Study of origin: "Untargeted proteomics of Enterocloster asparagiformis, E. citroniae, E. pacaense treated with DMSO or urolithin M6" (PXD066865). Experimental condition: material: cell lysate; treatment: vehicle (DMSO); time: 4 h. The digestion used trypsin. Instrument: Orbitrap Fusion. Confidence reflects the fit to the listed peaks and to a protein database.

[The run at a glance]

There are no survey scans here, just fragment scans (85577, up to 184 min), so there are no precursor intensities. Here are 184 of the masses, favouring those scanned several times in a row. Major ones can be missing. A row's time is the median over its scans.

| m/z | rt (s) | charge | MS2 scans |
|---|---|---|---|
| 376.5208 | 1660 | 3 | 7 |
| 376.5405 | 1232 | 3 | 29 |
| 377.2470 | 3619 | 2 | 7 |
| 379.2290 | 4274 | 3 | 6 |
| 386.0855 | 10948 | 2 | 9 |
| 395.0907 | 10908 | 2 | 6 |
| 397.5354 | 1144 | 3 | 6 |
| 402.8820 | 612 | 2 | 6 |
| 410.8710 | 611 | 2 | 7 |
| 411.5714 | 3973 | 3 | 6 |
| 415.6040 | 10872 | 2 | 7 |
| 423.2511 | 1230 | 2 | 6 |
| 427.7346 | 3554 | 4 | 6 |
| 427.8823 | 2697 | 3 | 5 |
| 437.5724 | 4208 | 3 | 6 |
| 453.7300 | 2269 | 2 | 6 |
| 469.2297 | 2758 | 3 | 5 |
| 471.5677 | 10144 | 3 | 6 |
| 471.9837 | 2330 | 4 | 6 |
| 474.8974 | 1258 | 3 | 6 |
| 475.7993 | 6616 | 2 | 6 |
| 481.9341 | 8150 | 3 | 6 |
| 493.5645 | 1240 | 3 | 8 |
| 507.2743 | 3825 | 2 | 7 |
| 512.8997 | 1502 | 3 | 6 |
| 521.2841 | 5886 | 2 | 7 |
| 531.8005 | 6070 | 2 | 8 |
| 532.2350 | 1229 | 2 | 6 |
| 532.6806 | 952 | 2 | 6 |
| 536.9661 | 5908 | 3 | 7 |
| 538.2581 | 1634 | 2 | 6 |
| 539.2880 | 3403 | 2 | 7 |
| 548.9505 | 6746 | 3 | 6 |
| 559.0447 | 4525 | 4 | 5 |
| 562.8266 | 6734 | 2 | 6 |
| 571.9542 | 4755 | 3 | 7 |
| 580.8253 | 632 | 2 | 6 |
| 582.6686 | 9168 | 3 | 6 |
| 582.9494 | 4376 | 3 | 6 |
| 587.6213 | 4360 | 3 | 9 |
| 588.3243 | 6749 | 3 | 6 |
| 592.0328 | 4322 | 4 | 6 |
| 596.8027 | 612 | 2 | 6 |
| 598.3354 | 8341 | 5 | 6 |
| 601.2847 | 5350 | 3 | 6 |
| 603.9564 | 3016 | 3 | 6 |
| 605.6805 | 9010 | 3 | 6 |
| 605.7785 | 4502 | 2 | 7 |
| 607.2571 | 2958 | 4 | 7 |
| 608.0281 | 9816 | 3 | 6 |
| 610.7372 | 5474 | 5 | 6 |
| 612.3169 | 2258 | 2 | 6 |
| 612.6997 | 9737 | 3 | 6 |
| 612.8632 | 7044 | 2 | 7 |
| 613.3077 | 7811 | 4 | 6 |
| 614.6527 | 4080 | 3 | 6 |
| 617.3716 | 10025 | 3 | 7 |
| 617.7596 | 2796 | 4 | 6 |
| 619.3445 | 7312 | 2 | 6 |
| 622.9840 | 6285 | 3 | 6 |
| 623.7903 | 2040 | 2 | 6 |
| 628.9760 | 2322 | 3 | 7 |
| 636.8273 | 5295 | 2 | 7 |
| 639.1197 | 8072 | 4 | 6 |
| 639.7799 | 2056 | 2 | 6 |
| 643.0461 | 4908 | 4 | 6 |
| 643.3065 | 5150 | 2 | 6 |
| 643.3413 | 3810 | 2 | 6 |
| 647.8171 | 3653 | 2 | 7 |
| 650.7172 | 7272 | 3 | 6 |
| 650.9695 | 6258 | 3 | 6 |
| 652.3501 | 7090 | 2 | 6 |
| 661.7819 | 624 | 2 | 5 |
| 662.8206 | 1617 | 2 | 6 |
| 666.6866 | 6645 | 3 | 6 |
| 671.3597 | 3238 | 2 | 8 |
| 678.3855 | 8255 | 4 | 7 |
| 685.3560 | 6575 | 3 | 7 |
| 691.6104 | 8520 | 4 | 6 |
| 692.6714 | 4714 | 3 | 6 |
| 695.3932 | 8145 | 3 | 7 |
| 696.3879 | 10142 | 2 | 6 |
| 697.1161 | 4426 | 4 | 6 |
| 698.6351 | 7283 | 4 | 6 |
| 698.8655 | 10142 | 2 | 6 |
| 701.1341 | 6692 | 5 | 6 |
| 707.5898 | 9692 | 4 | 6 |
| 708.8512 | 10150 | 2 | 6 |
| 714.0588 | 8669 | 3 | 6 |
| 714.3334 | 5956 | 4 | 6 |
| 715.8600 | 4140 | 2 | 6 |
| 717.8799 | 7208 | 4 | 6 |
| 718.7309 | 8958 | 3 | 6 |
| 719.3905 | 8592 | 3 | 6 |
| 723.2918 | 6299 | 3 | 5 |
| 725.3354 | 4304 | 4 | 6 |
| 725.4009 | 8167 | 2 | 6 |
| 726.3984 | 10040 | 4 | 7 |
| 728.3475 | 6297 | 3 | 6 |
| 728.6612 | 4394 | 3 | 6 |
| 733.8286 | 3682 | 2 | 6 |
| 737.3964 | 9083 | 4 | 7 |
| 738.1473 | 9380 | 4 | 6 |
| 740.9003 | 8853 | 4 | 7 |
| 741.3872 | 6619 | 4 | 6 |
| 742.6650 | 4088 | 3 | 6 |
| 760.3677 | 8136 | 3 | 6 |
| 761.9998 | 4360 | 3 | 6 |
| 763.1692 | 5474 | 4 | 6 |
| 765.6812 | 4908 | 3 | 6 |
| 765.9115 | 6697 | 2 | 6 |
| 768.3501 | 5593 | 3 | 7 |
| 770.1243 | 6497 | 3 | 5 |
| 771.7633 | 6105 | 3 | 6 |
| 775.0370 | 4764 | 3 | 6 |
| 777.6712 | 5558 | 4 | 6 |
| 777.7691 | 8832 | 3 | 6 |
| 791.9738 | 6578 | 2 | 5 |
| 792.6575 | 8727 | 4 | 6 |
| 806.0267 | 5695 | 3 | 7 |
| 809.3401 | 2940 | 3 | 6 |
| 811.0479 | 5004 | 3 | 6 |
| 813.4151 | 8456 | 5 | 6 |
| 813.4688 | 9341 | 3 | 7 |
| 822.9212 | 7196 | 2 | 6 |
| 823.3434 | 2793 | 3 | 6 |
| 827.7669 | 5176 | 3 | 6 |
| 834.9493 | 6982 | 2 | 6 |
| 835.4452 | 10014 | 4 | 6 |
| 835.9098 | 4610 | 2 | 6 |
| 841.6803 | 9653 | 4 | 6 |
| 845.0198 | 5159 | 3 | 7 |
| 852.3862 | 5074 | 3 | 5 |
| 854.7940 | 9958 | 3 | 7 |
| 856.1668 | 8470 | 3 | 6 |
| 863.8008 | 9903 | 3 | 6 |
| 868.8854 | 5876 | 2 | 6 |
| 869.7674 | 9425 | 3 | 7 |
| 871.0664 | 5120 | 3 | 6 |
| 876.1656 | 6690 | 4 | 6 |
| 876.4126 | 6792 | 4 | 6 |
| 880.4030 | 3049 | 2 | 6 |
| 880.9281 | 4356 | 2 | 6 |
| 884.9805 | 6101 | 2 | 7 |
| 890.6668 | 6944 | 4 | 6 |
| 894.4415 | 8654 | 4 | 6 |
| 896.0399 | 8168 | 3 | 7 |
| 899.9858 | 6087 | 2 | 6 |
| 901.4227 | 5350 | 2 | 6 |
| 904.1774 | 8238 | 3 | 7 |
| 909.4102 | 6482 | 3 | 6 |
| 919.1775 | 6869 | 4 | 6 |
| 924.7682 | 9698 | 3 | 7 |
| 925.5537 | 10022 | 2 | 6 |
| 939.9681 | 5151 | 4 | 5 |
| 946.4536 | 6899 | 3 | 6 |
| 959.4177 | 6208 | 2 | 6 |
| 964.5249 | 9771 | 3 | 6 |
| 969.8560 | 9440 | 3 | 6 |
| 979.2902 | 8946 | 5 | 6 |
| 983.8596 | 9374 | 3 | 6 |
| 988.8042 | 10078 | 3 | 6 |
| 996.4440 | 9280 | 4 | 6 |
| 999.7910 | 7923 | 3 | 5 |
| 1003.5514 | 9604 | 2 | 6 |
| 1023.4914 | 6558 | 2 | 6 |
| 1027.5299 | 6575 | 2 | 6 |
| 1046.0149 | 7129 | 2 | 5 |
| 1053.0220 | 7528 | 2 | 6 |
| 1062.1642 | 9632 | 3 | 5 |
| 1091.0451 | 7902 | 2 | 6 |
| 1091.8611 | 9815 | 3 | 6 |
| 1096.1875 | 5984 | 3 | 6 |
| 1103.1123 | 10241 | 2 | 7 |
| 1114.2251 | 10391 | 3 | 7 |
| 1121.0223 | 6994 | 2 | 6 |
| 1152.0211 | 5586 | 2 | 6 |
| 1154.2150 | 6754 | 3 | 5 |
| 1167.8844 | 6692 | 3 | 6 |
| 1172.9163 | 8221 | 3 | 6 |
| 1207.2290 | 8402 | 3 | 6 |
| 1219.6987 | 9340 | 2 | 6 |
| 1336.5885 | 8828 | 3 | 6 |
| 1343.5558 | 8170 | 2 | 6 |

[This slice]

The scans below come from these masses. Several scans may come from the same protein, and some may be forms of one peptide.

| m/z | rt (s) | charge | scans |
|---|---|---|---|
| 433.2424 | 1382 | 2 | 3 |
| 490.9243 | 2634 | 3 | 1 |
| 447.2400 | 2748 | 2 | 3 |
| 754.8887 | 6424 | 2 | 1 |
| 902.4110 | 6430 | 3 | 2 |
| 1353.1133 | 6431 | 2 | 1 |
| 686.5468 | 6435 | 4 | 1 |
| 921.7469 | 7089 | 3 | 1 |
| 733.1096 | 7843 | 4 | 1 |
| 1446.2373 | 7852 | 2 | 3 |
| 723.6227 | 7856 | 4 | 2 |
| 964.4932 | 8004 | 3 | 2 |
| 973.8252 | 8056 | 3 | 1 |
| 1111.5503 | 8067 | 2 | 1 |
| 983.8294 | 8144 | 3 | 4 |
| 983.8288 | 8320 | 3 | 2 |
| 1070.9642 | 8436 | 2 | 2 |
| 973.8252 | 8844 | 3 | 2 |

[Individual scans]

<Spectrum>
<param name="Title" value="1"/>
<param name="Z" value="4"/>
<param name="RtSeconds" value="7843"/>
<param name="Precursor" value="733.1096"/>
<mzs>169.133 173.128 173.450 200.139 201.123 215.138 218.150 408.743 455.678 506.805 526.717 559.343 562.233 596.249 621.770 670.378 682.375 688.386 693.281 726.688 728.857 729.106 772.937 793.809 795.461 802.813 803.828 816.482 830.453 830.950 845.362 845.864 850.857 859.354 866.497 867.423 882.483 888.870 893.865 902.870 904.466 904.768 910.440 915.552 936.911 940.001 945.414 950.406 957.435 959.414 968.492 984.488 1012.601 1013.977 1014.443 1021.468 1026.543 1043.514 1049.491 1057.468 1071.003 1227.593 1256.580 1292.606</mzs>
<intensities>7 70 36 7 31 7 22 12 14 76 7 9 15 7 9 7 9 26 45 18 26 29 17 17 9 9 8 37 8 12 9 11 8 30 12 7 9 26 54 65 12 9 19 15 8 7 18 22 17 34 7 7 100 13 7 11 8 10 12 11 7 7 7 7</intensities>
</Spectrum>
Identified fragments:
218.150 y2
559.343 y5
688.386 y6
816.482 y7
408.743 y7^2
915.552 y8
1012.601 y9
506.805 y9^2
772.937 y14^2
830.453 y15^2
867.423 y24^3
910.440 y25^3
201.123 b2
200.139 y2-H2O
670.378 y6-H2O
1227.593 y23-NH3^2
173.128 a2
728.857 precursor-NH3^4
682.375 internal PVKEEV
729.106 precursor-NH3^4 13C
830.950 y15^2 13C
ID: SLEENLGEAAAFDFGQSLPVKEEVLAK with a calcium ion in place of two protons (+37.947 Da) (unlocalised), probability 40%

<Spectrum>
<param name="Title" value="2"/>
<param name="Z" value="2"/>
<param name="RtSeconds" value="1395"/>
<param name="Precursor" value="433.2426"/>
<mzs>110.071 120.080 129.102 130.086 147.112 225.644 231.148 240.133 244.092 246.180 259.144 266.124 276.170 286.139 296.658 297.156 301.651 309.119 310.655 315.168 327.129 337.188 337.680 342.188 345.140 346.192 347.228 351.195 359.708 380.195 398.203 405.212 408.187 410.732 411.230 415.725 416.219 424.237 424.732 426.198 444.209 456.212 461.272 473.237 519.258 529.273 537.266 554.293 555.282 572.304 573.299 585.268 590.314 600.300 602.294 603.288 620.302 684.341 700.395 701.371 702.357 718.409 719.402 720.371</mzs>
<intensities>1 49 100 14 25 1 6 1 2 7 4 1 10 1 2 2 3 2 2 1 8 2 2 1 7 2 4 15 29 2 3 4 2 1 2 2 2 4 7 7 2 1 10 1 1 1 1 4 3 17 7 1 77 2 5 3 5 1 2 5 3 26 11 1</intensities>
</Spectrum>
Identified fragments:
147.112 y1
246.180 y2
347.228 y3
461.272 y4
590.314 y5
718.409 y6
359.708 y6^2
276.170 b2
405.212 b3
519.258 b4
620.302 b5
310.655 b5^2
129.102 y1-H2O
130.086 y1-NH3
572.304 y5-H2O
700.395 y6-H2O
351.195 y6-NH3^2
259.144 b2-NH3
602.294 b5-H2O
301.651 b5-H2O^2
424.237 precursor-H2O^2
424.732 precursor-NH3^2
244.092 internal EN
297.156 internal NTV-H2O
315.168 internal NTV
327.129 internal ENT-H2O
345.140 internal ENT
444.209 internal ENTV
473.237 internal KENT
120.080 Imm-F
ID: FKENTVK, probability 99%

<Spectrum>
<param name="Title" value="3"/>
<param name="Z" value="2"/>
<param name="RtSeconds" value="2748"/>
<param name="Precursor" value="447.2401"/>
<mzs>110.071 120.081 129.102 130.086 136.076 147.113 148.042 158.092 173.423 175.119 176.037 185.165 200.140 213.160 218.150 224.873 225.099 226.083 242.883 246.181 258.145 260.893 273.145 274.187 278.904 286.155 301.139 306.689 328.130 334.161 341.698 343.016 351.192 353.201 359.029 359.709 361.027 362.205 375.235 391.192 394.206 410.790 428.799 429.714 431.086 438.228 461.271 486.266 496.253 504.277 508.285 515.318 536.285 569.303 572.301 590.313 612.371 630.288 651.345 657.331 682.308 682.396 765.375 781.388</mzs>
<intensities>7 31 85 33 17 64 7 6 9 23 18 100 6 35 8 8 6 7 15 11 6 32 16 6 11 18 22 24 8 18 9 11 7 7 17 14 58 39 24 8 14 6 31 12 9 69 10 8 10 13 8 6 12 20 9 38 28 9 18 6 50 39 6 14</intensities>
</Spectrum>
Compared with scan 2, the neutral mass is about 28.00 Da heavier. Shared peaks include that scan's y1, y2, y4, y5 and y6^2.
Identified fragments:
147.113 y1
246.181 y2
461.271 y4
590.313 y5
359.709 y6^2
129.102 y1-H2O
130.086 y1-NH3
572.301 y5-H2O
351.192 y6-NH3^2
286.155 b2-H2O
630.288 b5-H2O
120.081 Imm-F
ID: [Formyl]-FKENTVK, probability 90%

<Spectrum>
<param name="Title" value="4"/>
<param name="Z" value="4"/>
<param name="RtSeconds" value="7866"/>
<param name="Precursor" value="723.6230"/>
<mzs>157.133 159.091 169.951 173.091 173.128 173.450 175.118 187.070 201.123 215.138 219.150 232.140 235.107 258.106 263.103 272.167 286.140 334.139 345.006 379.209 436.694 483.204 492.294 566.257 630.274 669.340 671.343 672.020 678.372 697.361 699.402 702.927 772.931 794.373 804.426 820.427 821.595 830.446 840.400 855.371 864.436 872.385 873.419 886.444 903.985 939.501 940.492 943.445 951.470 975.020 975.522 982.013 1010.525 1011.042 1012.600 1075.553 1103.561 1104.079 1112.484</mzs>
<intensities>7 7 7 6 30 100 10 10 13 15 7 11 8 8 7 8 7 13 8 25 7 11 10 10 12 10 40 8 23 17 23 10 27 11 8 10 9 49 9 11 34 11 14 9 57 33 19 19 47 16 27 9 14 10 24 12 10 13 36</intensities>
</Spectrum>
Identified fragments:
1012.600 y9
699.402 y13^2
772.931 y14^2
830.446 y15^2
903.985 y16^2
939.501 y17^2
975.020 y18^2
1010.525 y19^2
1103.561 y21^2
201.123 b2
872.385 b8
943.445 b9
855.371 b8-NH3
173.128 a2
258.106 internal GEA
334.139 internal AFD
975.522 y18^2 13C
ID: SLEENLGEAAAFDFGQSLPVKEEVLAK, probability 90%

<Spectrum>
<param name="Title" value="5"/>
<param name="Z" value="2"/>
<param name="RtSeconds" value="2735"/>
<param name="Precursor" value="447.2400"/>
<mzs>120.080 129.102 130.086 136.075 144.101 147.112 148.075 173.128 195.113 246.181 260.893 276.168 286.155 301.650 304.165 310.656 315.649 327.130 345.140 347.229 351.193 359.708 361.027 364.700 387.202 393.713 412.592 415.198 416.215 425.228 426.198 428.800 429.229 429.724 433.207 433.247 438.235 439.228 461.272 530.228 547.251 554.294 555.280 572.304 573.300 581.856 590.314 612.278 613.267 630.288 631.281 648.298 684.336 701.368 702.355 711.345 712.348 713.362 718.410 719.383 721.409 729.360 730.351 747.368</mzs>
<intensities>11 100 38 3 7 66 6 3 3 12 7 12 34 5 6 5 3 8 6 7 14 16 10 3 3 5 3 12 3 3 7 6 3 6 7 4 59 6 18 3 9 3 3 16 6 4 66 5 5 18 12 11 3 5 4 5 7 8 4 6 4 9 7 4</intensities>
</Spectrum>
Same precursor as scan 3 and at about the same time. Recurring here: scan 3's y1, y2, y4, y5 and y6^2.
Identified fragments:
147.112 y1
246.181 y2
347.229 y3
461.272 y4
590.314 y5
718.410 y6
359.708 y6^2
304.165 b2
433.207 b3
547.251 b4
648.298 b5
747.368 b6
129.102 y1-H2O
130.086 y1-NH3
572.304 y5-H2O
351.193 y6-NH3^2
286.155 b2-H2O
415.198 b3-H2O
530.228 b4-NH3
630.288 b5-H2O
315.649 b5-H2O^2
729.360 b6-H2O
148.075 a1
276.168 a2
438.235 precursor-H2O^2
327.130 internal ENT-H2O
345.140 internal ENT
120.080 Imm-F
ID: [Formyl]-FKENTVK, probability 85%

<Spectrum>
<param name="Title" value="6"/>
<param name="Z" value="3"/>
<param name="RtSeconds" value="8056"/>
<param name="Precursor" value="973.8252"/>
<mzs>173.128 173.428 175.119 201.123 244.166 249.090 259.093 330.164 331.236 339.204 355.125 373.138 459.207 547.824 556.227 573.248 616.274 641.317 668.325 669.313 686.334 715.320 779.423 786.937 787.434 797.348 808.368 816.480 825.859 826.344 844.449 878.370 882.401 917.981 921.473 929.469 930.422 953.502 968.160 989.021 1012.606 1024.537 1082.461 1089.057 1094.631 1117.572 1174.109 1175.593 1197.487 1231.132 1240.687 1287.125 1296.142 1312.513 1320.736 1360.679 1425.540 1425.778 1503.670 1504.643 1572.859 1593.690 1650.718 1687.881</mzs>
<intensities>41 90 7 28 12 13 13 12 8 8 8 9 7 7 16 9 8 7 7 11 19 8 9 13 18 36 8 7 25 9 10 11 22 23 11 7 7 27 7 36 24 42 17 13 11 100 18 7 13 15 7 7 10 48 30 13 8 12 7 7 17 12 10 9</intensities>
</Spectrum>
Compared with scan 4, this peptide measures about 27.99 Da heavier. The peaks in common include scan 4's b2 and y9. Moved by the same mass, divided by the ion's charge: scan 4's y14^2 to 786.937, y15^2 to 844.449, y16^2 to 917.981, y17^2 to 953.502, y18^2 to 989.021.
Identified fragments:
331.236 y3
816.480 y7
1012.606 y9
1425.778 y13
1572.859 y14
786.937 y14^2
1687.881 y15
844.449 y15^2
917.981 y16^2
953.502 y17^2
989.021 y18^2
1024.537 y19^2
1089.057 y20^2
1117.572 y21^2
1174.109 y22^2
1231.132 y23^2
201.123 b2
330.164 b3
459.207 b4
573.248 b5
686.334 b6
1287.125 y24-NH3^2
556.227 b5-NH3
668.325 b6-H2O
669.313 b6-NH3
173.128 a2
968.160 precursor-NH3^3
259.093 internal EE
355.125 internal EEN-H2O
373.138 internal EEN
787.434 y14^2 13C
ID: SLEENLGEAAAFDFGQS[Formyl]LPVKEEVLAK, probability 85%

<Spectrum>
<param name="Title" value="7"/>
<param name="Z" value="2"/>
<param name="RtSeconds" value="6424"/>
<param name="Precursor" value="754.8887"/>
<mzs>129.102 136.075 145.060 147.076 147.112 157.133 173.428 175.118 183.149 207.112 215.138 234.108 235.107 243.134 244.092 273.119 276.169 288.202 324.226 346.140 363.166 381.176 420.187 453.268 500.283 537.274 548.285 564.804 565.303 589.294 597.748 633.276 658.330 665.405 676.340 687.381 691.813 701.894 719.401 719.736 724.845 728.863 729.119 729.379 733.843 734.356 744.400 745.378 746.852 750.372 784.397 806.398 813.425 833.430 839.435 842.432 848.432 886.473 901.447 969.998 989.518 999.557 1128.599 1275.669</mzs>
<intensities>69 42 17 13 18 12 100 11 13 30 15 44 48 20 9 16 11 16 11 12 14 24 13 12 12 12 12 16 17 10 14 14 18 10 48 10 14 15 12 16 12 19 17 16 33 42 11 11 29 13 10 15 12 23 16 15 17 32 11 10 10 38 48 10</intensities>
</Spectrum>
Identified fragments:
147.076 y2
234.108 y3
381.176 y4
833.430 y8
145.060 b2
273.119 b3
420.187 b4
548.285 b5
676.340 b6
886.473 b8
999.557 b9
500.283 b9^2
1128.599 b10
564.804 b10^2
1275.669 b11
363.166 y4-H2O
658.330 b6-H2O
324.226 internal PLL
453.268 internal PLLE
565.303 b10^2 13C
ID: GSQFKQPLLEFSGA, probability 99%

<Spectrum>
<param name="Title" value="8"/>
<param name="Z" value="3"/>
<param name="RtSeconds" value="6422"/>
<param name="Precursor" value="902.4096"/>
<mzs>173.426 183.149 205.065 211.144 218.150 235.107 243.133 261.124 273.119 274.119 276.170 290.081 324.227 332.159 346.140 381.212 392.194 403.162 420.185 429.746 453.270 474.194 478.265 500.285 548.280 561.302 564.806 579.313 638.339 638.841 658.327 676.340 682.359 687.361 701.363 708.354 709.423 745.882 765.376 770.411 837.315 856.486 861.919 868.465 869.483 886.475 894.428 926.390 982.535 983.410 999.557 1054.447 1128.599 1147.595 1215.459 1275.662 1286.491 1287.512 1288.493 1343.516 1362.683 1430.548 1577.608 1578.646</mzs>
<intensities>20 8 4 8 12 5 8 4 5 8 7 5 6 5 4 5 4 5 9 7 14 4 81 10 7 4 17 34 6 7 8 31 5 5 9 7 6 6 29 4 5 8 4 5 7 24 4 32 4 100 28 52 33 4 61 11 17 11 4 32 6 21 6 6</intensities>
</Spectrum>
Relative to scan 7, this peptide measures about 1196.44 Da heavier. Recurring here: that scan's b5, b6, b8, b9, b9^2, b10, b10^2 and b11. Shifted by that mass: scan 7's y2 to 1343.516 (y13 here), y3 to 1430.548 (y14 here), y4 to 1577.608 (y15 here).
Identified fragments:
218.150 y2
381.212 y3
478.265 y4
579.313 y5
708.354 y6
765.376 y7
926.390 y8
983.410 y9
1054.447 y10
1215.459 y11
1286.491 y12
1343.516 y13
1430.548 y14
1577.608 y15
273.119 b3
420.185 b4
548.280 b5
676.340 b6
886.475 b8
999.557 b9
500.285 b9^2
1128.599 b10
564.806 b10^2
1275.662 b11
638.339 b11^2
1362.683 b12
745.882 b14^2
861.919 b16^2
561.302 y5-H2O
403.162 b4-NH3
658.327 b6-H2O
868.465 b8-H2O
982.535 b9-NH3
701.363 b13-H2O^2
392.194 a4
183.149 internal PL-CO
211.144 internal PL
235.107 internal FS
243.133 internal LE
261.124 internal PY
276.170 internal FK
290.081 internal GAC[+58.0055]
324.227 internal PLL
332.159 internal PYA
453.270 internal PLLE
638.841 b11^2 13C
ID: GSQFKQPLLEFSGAC[+58.0055]AGC[+58.0055]GETPYAK, probability 90%

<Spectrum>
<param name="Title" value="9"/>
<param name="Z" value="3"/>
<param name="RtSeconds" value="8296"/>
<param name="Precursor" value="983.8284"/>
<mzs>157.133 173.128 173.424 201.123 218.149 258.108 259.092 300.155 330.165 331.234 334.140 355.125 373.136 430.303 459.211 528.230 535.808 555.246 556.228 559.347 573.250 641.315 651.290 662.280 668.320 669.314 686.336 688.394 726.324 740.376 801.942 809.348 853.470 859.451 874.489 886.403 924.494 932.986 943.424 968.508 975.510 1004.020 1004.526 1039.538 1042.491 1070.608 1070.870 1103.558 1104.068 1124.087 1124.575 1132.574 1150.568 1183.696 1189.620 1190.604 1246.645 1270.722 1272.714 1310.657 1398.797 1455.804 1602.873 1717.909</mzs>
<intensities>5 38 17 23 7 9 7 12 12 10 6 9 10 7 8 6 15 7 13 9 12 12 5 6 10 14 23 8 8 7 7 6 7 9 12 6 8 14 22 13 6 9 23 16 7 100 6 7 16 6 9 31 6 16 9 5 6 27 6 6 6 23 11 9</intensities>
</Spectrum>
Relative to scan 4, the neutral mass is about 58.00 Da heavier. Recurring here: scan 4's b2 and b9. Moved by the same mass, divided by the ion's charge: that scan's y9 to 1070.608, y14^2 to 801.942, y15^2 to 859.451, y16^2 to 932.986, y17^2 to 968.508.
Identified fragments:
218.149 y2
331.234 y3
430.303 y4
559.347 y5
688.394 y6
874.489 y7
1070.608 y9
535.808 y9^2
1183.696 y10
1270.722 y11
1398.797 y12
1455.804 y13
1602.873 y14
801.942 y14^2
1717.909 y15
859.451 y15^2
932.986 y16^2
968.508 y17^2
1004.020 y18^2
1039.538 y19^2
1104.068 y20^2
1132.574 y21^2
1310.657 y24^2
201.123 b2
330.165 b3
459.211 b4
573.250 b5
686.336 b6
943.424 b9
555.246 b5-H2O
556.228 b5-NH3
668.320 b6-H2O
669.314 b6-NH3
726.324 b7-NH3
173.128 a2
258.108 internal GEA
259.092 internal EE
300.155 internal LGE
334.140 internal AFD
355.125 internal EEN-H2O
373.136 internal EEN
641.315 internal PVK[Carboxymethyl]EE
ID: SLEENLGEAAAFDFGQSLPVK[Carboxymethyl]EEVLAK, probability 75%

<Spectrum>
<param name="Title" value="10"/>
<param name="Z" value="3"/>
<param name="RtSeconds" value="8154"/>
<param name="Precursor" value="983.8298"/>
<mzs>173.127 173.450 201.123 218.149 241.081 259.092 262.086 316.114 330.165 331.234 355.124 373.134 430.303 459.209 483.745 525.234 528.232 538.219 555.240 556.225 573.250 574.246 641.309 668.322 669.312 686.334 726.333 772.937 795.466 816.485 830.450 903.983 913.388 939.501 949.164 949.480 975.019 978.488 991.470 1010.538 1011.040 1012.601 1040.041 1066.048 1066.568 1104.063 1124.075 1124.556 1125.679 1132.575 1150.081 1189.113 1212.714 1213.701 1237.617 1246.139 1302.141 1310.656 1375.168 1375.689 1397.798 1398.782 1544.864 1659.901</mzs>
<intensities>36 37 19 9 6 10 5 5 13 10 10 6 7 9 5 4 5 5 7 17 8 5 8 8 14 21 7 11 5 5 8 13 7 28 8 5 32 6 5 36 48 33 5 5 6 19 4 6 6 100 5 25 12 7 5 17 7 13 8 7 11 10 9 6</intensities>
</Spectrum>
Identified fragments: no ion series assigned
ID: unassigned

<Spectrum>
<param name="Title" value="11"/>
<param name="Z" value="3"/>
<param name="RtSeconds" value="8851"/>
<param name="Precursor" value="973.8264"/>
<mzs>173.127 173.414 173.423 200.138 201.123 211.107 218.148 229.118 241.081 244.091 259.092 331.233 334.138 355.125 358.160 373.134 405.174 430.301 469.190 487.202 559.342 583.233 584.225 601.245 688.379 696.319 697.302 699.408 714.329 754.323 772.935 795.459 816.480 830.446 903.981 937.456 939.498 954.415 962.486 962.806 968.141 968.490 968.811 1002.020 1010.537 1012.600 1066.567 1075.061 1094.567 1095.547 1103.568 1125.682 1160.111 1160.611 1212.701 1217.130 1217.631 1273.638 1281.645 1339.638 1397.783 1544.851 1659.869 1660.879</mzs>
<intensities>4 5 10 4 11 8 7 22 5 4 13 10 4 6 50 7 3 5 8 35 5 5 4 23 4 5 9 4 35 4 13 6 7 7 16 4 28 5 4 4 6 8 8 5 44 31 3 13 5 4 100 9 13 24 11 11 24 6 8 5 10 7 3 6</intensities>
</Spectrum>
The same precursor as scan 6, but 13 min later. A modification may sit on another residue here, which would move the fragments between the two sites. Recurring here: that scan's y3, y7 and y9.
Identified fragments:
218.148 y2
331.233 y3
430.301 y4
559.342 y5
688.379 y6
816.480 y7
1012.600 y9
1125.682 y10
1212.701 y11
1397.783 y13
699.408 y13^2
1544.851 y14
772.935 y14^2
830.446 y15^2
903.981 y16^2
939.498 y17^2
1010.537 y19^2
1075.061 y20^2
1103.568 y21^2
1160.111 y22^2
1217.130 y23^2
1281.645 y24^2
229.118 b2
358.160 b3
487.202 b4
601.245 b5
714.329 b6
200.138 y2-H2O
1002.020 y19-NH3^2
1094.567 y21-H2O^2
211.107 b2-H2O
469.190 b4-H2O
583.233 b5-H2O
584.225 b5-NH3
696.319 b6-H2O
697.302 b6-NH3
754.323 b7-NH3
201.123 a2
968.141 precursor-NH3^3
241.081 internal EE-H2O
244.091 internal EN
259.092 internal EE
334.138 internal AFD
355.125 internal EEN-H2O
373.134 internal EEN
405.174 internal AAFD
1160.611 y22^2 13C
1217.631 y23^2 13C
ID: [Formyl]-SLEENLGEAAAFDFGQSLPVKEEVLAK, probability 80%; alternatively S[Formyl]LEENLGEAAAFDFGQSLPVKEEVLAK, probability 5%
The doubt is over which residue is modified.

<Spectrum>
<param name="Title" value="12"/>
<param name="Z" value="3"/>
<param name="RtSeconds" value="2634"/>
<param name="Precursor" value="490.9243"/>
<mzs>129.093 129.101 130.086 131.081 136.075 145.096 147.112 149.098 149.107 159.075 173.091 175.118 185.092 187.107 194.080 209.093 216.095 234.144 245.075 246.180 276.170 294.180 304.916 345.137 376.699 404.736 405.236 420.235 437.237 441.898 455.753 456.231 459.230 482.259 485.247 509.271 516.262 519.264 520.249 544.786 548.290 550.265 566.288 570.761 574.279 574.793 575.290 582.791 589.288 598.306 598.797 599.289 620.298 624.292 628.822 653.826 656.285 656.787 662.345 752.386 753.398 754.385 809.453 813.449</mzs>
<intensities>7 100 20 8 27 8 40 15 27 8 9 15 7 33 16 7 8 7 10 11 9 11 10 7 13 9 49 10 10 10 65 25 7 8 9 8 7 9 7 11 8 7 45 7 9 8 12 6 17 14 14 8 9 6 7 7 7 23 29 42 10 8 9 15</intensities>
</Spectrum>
Against scan 2, the neutral mass is about 605.28 Da heavier. Recurring here: that scan's b2, b4, b5 and y1. Shifted by that mass, divided by the ion's charge: that scan's y6^2 to 662.345 (y11^2 here).
Identified fragments:
147.112 y1
294.180 y2
509.271 y4
566.288 y5
752.386 y6
376.699 y6^2
598.306 y10^2
662.345 y11^2
441.898 y11^3
276.170 b2
519.264 b4
620.298 b5
589.288 b10^2
129.101 y1-H2O
130.086 y1-NH3
548.290 y5-H2O
516.262 b9-H2O^2
653.826 b11-H2O^2
485.247 precursor-NH3^3
345.137 internal ENT
ID: FKENTVK[Carboxymethyl]GSQFK, probability 75%

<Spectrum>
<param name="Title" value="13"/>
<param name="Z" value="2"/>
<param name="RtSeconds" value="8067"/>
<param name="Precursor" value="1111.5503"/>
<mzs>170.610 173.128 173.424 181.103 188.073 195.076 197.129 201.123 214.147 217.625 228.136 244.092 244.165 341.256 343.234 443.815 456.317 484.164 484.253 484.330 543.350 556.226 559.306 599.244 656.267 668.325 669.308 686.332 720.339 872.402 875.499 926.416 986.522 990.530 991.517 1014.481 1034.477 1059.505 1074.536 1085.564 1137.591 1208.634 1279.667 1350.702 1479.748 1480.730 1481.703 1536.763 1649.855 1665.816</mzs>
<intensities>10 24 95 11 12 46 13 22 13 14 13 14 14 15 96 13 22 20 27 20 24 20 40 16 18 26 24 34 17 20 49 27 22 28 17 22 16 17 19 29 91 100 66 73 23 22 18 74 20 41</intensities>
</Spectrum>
Against scan 6, the neutral mass is about 697.37 Da lighter. The peaks in common include that scan's b2 and b6. Shifted by that mass: that scan's y14 to 875.499 (y8 here), y15 to 990.530 (y9 here).
Identified fragments:
343.234 y3
456.317 y4
543.350 y5
875.499 y8
990.530 y9
1137.591 y10
1208.634 y11
1279.667 y12
1350.702 y13
1479.748 y14
1536.763 y15
1649.855 y16
201.123 b2
686.332 b6
872.402 b8
1014.481 b10
556.226 b5-NH3
668.325 b6-H2O
669.308 b6-NH3
926.416 b9-NH3
173.128 a2
197.129 internal PV
228.136 internal NL
244.092 internal EN
ID: SLEENLGEAAAFDFGQSLPVK, probability 99%

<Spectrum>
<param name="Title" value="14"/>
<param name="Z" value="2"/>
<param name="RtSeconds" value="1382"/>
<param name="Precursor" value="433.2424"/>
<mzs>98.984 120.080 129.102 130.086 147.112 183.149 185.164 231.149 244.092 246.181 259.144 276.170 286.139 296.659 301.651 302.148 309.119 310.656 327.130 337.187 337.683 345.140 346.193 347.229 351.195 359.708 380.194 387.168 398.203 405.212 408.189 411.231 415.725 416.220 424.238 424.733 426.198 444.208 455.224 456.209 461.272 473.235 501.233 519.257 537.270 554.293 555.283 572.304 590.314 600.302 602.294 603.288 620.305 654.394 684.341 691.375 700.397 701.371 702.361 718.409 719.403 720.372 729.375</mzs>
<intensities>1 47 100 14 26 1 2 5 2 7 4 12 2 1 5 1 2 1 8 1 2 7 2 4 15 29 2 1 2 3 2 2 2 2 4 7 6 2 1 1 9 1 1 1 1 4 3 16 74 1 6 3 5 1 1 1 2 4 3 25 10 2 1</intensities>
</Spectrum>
Same precursor as scan 2 and at about the same time. Shared peaks include that scan's b5^2, y1, y2, y3, y4, y5, y6 and y6^2.
Identified fragments:
147.112 y1
246.181 y2
347.229 y3
461.272 y4
590.314 y5
718.409 y6
359.708 y6^2
276.170 b2
405.212 b3
519.257 b4
620.305 b5
310.656 b5^2
129.102 y1-H2O
130.086 y1-NH3
572.304 y5-H2O
700.397 y6-H2O
351.195 y6-NH3^2
259.144 b2-NH3
602.294 b5-H2O
301.651 b5-H2O^2
424.238 precursor-H2O^2
424.733 precursor-NH3^2
244.092 internal EN
327.130 internal ENT-H2O
345.140 internal ENT
444.208 internal ENTV
473.235 internal KENT
120.080 Imm-F
ID: FKENTVK, probability 99%

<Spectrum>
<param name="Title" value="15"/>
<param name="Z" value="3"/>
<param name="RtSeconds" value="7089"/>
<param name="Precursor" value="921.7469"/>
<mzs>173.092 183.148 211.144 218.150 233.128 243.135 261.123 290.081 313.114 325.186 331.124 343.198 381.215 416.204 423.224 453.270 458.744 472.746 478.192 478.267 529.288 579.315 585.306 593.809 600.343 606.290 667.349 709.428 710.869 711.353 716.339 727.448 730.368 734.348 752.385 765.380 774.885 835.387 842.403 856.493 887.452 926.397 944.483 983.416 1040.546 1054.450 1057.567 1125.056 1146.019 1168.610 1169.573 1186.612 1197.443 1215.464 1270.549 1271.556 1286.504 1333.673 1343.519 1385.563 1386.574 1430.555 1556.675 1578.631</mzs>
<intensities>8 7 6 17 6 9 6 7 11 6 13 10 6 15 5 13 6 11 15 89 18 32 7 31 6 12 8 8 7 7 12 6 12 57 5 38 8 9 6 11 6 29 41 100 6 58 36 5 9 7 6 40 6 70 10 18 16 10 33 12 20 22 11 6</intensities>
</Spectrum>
Identified fragments: no ion series assigned
ID: no peptide assigned

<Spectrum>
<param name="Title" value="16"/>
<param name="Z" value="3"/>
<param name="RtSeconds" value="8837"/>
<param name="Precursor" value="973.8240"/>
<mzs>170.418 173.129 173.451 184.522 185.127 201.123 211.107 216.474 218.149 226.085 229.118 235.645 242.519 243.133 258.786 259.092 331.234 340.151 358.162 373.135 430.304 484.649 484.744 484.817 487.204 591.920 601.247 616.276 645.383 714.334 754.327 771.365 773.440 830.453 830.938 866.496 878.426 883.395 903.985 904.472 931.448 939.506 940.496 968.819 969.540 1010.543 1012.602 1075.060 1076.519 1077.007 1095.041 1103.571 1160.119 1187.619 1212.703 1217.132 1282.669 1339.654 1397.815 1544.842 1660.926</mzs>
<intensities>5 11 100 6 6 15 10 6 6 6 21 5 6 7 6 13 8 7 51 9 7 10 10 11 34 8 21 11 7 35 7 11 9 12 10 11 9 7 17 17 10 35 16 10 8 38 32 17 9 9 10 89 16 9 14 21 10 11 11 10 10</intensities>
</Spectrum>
Compared with scan 4, the neutral mass is about 27.99 Da heavier. Recurring here: that scan's y9, y15^2, y16^2, y17^2, y19^2 and y21^2.
Identified fragments:
218.149 y2
331.234 y3
430.304 y4
1012.602 y9
1212.703 y11
1397.815 y13
830.453 y15^2
903.985 y16^2
939.506 y17^2
1010.543 y19^2
1075.060 y20^2
1103.571 y21^2
1160.119 y22^2
1217.132 y23^2
229.118 b2
358.162 b3
487.204 b4
601.247 b5
714.334 b6
771.365 b7
211.107 b2-H2O
340.151 b3-H2O
754.327 b7-NH3
201.123 a2
185.127 internal LA
243.133 internal LE
259.092 internal EE
373.135 internal EEN
ID: [Formyl]-SLEENLGEAAAFDFGQSLPVKEEVLAK, probability 85%; alternatively S[Formyl]LEENLGEAAAFDFGQSLPVKEEVLAK, probability 5%
The doubt is over which residue is modified.

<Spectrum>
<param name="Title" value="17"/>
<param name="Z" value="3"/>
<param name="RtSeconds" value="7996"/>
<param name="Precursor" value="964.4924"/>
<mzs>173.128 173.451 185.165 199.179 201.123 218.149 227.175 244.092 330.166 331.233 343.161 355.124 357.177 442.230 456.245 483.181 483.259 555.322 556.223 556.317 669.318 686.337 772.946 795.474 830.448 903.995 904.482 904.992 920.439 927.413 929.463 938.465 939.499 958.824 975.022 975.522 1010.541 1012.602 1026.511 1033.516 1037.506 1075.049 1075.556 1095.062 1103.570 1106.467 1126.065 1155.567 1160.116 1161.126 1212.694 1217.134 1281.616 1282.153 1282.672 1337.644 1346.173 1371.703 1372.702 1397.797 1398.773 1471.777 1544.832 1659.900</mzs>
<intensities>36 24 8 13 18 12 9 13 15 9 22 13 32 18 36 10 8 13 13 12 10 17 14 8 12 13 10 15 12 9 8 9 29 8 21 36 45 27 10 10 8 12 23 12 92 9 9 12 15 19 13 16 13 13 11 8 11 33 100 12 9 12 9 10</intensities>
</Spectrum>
Same neutral mass as scan 4, in a different charge state, but 2 min later. Recurring here: scan 4's y9, y14^2, y15^2, y16^2, y17^2, y18^2, y19^2 and y21^2.
Identified fragments:
218.149 y2
331.233 y3
1012.602 y9
1397.797 y13
772.946 y14^2
1659.900 y15
830.448 y15^2
903.995 y16^2
939.499 y17^2
975.022 y18^2
1010.541 y19^2
1075.049 y20^2
1103.570 y21^2
1160.116 y22^2
1217.134 y23^2
1346.173 y25^2
201.123 b2
330.166 b3
686.337 b6
1337.644 b25^2
1095.062 y21-NH3^2
556.223 b5-NH3
669.318 b6-NH3
173.128 a2
958.824 precursor-NH3^3
244.092 internal EN
343.161 internal EAAA
357.177 internal ENL
975.522 y18^2 13C
1075.556 y20^2 13C
ID: SLEENLGEAAAFDFGQSLPVKEEVLAK, probability 99%

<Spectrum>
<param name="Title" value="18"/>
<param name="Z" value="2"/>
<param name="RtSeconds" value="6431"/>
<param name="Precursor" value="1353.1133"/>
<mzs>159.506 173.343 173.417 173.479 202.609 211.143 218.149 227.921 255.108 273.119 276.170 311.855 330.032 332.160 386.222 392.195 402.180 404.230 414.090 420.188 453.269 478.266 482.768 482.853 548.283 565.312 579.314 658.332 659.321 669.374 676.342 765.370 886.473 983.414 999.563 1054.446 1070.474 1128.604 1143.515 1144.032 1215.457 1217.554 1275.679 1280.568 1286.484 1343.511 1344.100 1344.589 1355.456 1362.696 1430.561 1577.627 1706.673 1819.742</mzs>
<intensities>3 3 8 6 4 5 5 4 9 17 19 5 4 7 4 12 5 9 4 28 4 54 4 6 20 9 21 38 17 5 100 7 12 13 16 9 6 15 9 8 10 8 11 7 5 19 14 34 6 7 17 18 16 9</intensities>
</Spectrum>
The same neutral mass as scan 8, at another charge and at about the same time. The peaks in common include scan 8's y7, y9, y10, y11, y12, y13, y14 and y15.
Identified fragments:
218.149 y2
478.266 y4
579.314 y5
765.370 y7
983.414 y9
1054.446 y10
1215.457 y11
1286.484 y12
1343.511 y13
1430.561 y14
1577.627 y15
1706.673 y16
1819.742 y17
1143.515 y21^2
273.119 b3
420.188 b4
548.283 b5
676.342 b6
886.473 b8
999.563 b9
1128.604 b10
1275.679 b11
1362.696 b12
1070.474 y20-H2O^2
255.108 b3-H2O
402.180 b4-H2O
658.332 b6-H2O
659.321 b6-NH3
392.195 a4
1344.100 precursor-H2O^2
1344.589 precursor-NH3^2
211.143 internal PL
276.170 internal FK
332.160 internal PYA
404.230 internal QFK
453.269 internal PLLE
ID: GSQFKQPLLEFSGAC[+58.0055]AGC[+58.0055]GETPYAK, probability 90%

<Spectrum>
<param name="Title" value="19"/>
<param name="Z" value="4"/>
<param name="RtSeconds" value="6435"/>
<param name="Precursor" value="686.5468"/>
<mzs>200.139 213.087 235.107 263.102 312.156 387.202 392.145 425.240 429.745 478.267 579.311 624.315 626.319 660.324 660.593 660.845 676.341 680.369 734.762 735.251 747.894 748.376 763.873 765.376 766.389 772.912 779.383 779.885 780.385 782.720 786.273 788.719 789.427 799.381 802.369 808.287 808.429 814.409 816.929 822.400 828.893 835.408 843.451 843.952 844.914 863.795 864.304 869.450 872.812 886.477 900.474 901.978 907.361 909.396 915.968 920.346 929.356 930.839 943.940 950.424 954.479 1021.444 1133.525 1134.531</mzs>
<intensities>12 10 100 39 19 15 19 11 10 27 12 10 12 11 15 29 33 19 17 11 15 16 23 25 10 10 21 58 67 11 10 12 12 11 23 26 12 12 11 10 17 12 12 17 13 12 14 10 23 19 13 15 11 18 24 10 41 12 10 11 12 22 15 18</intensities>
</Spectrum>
Identified fragments: no ion series assigned
ID: no confident match

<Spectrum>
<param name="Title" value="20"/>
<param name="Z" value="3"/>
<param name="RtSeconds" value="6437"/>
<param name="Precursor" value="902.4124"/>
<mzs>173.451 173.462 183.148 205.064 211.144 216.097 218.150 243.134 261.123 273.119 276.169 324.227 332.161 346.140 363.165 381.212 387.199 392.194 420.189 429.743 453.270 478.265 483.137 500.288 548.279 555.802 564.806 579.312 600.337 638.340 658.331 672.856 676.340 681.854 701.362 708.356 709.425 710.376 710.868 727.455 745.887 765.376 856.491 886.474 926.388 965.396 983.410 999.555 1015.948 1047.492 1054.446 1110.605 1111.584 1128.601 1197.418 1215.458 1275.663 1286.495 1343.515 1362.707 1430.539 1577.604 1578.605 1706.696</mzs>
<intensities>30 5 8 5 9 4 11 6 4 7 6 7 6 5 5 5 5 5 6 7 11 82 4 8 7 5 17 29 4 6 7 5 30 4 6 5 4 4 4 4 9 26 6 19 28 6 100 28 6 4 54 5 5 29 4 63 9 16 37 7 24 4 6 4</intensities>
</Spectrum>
The same neutral mass as scan 18, at another charge and at about the same time. The peaks in common include that scan's y9, y10, y11, y12, y13, y14, y15 and y16.
Identified fragments:
218.150 y2
381.212 y3
478.265 y4
579.312 y5
708.356 y6
765.376 y7
926.388 y8
983.410 y9
1054.446 y10
1215.458 y11
1286.495 y12
1343.515 y13
1430.539 y14
1577.604 y15
1706.696 y16
273.119 b3
420.189 b4
548.279 b5
676.340 b6
387.199 b7^2
886.474 b8
999.555 b9
500.288 b9^2
1128.601 b10
564.806 b10^2
1275.663 b11
638.340 b11^2
1362.707 b12
681.854 b12^2
710.376 b13^2
745.887 b14^2
965.396 y9-H2O
658.331 b6-H2O
1110.605 b10-H2O
1111.584 b10-NH3
555.802 b10-H2O^2
672.856 b12-H2O^2
701.362 b13-H2O^2
392.194 a4
183.148 internal PL-CO
211.144 internal PL
216.097 internal SQ
243.134 internal LE
261.123 internal PY
276.169 internal FK
324.227 internal PLL
332.161 internal PYA
363.165 internal SQF
453.270 internal PLLE
600.337 internal PLLEF
1578.605 y15 13C
ID: GSQFKQPLLEFSGAC[+58.0055]AGC[+58.0055]GETPYAK, probability 90%

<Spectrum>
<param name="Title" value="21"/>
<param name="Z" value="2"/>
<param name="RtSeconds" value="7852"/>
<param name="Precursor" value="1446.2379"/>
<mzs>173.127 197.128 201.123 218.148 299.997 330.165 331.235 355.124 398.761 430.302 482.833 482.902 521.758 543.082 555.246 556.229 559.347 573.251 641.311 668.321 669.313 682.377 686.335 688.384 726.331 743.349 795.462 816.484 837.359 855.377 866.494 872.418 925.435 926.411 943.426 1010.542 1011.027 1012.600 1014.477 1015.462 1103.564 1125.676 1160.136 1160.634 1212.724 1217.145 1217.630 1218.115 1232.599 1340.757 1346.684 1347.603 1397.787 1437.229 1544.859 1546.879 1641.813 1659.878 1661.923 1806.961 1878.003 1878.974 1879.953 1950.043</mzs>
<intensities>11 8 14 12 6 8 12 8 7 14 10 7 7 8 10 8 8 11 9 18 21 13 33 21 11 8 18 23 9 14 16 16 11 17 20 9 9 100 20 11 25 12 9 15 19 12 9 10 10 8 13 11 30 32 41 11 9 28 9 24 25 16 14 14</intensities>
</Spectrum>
The same neutral mass as scan 4, at another charge and at about the same time. The peaks in common include scan 4's b2, b9, y9, y19^2 and y21^2.
Identified fragments:
218.148 y2
331.235 y3
430.302 y4
559.347 y5
688.384 y6
816.484 y7
1012.600 y9
1125.676 y10
1212.724 y11
1340.757 y12
1397.787 y13
1544.859 y14
1659.878 y15
1806.961 y16
1878.003 y17
1010.542 y19^2
1103.564 y21^2
1160.136 y22^2
1217.145 y23^2
201.123 b2
330.165 b3
573.251 b5
686.335 b6
743.349 b7
943.426 b9
1014.477 b10
1232.599 b12
1347.603 b13
555.246 b5-H2O
556.229 b5-NH3
668.321 b6-H2O
669.313 b6-NH3
726.331 b7-NH3
855.377 b8-NH3
925.435 b9-H2O
926.411 b9-NH3
173.127 a2
1437.229 precursor-H2O^2
197.128 internal PV
682.377 internal PVKEEV
1160.634 y22^2 13C
ID: SLEENLGEAAAFDFGQSLPVKEEVLAK, probability 99%

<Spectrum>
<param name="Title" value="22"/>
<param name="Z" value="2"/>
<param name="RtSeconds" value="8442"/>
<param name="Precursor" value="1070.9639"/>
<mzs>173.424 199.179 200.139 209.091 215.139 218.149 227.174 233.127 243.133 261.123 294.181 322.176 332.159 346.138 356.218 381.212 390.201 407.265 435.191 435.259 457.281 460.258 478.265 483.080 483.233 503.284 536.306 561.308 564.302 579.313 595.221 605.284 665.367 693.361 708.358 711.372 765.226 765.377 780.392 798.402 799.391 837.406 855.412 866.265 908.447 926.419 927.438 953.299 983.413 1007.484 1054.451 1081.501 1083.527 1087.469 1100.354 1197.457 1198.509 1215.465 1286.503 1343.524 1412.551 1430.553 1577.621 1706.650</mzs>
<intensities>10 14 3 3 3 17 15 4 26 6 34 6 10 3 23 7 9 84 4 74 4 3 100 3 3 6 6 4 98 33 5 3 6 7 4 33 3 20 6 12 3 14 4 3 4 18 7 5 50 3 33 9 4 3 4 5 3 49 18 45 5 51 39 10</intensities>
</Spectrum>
Relative to scan 8, this peptide measures about 564.29 Da lighter. The peaks in common include scan 8's y7, y9, y10, y11, y12, y13, y14 and y15. Shifted by that mass: that scan's b8 to 322.176 (b3 here), b9 to 435.259 (b4 here), b10 to 564.302 (b5 here), b11 to 711.372 (b6 here), b12 to 798.402 (b7 here).
Identified fragments:
218.149 y2
381.212 y3
478.265 y4
579.313 y5
708.358 y6
765.377 y7
983.413 y9
1054.451 y10
1215.465 y11
1286.503 y12
1343.524 y13
1430.553 y14
1577.621 y15
209.091 b2
322.176 b3
435.259 b4
564.302 b5
711.372 b6
798.402 b7
1087.469 b10
200.139 y2-H2O
460.258 y4-H2O
561.308 y5-H2O
1197.457 y11-H2O
1412.551 y14-H2O
693.361 b6-H2O
780.392 b7-H2O
837.406 b8-H2O
908.447 b9-H2O
1198.509 b12-NH3
294.181 a3
407.265 a4
536.306 a5
199.179 internal LL-CO
215.139 internal LE-CO
227.174 internal LL
233.127 internal PY-CO
243.133 internal LE
261.123 internal PY
332.159 internal PYA
356.218 internal LLE
390.201 internal LEF
503.284 internal LLEF
ID: [-17.0265]-QPLLEFSGAC[+58.0055]AGC[+58.0055]GETPYAK, probability 90%

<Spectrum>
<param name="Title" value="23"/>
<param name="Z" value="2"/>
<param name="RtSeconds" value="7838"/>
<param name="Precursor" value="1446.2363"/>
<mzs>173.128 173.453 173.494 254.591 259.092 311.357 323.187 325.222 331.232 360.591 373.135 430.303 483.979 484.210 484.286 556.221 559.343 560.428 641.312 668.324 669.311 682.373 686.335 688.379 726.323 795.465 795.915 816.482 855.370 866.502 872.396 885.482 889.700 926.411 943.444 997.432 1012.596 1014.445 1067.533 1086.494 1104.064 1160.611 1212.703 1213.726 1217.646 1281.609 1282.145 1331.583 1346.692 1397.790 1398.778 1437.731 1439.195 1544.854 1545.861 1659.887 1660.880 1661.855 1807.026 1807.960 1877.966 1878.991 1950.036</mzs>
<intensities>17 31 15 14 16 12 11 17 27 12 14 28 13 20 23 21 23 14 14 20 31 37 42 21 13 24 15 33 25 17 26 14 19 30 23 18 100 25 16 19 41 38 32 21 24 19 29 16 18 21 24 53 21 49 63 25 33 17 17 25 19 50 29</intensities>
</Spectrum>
The same neutral mass as scan 17, at another charge, but 3 min earlier. The peaks in common include scan 17's b6, y3, y9, y13 and y15.
Identified fragments:
331.232 y3
430.303 y4
559.343 y5
688.379 y6
816.482 y7
1012.596 y9
1212.703 y11
1397.790 y13
1544.854 y14
1659.887 y15
1877.966 y17
686.335 b6
872.396 b8
943.444 b9
556.221 b5-NH3
668.324 b6-H2O
669.311 b6-NH3
726.323 b7-NH3
855.370 b8-NH3
926.411 b9-NH3
997.432 b10-NH3
173.128 a2
1437.731 precursor-NH3^2
259.092 internal EE
325.222 internal PVK
373.135 internal EEN
682.373 internal PVKEEV
1545.861 y14 13C
1660.880 y15 13C
ID: SLEENLGEAAAFDFGQSLPVKEEVLAK, probability 99%

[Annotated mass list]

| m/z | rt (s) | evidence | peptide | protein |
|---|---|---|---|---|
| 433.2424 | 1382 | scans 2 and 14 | FKENTVK | nifJ |
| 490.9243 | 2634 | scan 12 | FKENTVK[Carboxymethyl]GSQFK (uncertain) | nifJ, if the peptide is right |
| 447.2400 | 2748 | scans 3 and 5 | [Formyl]-FKENTVK | nifJ |
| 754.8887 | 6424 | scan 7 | GSQFKQPLLEFSGA | nifJ |
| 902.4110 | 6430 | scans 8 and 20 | GSQFKQPLLEFSGAC[+58.0055]AGC[+58.0055]GETPYAK | nifJ |
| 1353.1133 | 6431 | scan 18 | GSQFKQPLLEFSGAC[+58.0055]AGC[+58.0055]GETPYAK | nifJ |
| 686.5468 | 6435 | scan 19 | unlabelled | - |
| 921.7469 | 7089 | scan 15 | unlabelled | - |
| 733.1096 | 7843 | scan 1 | SLEENLGEAAAFDFGQSLPVKEEVLAK + a calcium ion in place of two protons (+37.947 Da) (site open) (only a guess) | nifJ, if the peptide is right |
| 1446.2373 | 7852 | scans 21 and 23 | SLEENLGEAAAFDFGQSLPVKEEVLAK | nifJ |
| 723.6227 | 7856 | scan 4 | SLEENLGEAAAFDFGQSLPVKEEVLAK | nifJ |
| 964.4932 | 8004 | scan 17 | SLEENLGEAAAFDFGQSLPVKEEVLAK | nifJ |
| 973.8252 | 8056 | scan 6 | SLEENLGEAAAFDFGQS[Formyl]LPVKEEVLAK | nifJ |
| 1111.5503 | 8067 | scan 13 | SLEENLGEAAAFDFGQSLPVK | nifJ |
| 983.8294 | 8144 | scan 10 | unlabelled | - |
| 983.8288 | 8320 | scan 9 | SLEENLGEAAAFDFGQSLPVK[Carboxymethyl]EEVLAK (uncertain) | nifJ, if the peptide is right |
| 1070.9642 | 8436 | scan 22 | [-17.0265]-QPLLEFSGAC[+58.0055]AGC[+58.0055]GETPYAK | nifJ |
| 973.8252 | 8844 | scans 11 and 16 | [Formyl]-SLEENLGEAAAFDFGQSLPVKEEVLAK (site uncertain) | nifJ |

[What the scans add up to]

- Scans 2, 3, 4, 5, 6, 7, 8, 11, 13, 14, 16, 17, 18, 20, 21, 22 and 23: 6 peptides of Pyruvate:ferredoxin oxidoreductase (nifJ, A0A3E2VL12, Enterocloster citroniae). These scans cover residues 771-829 of its 1178 residues. Scans 1, 9 and 12 may belong here too.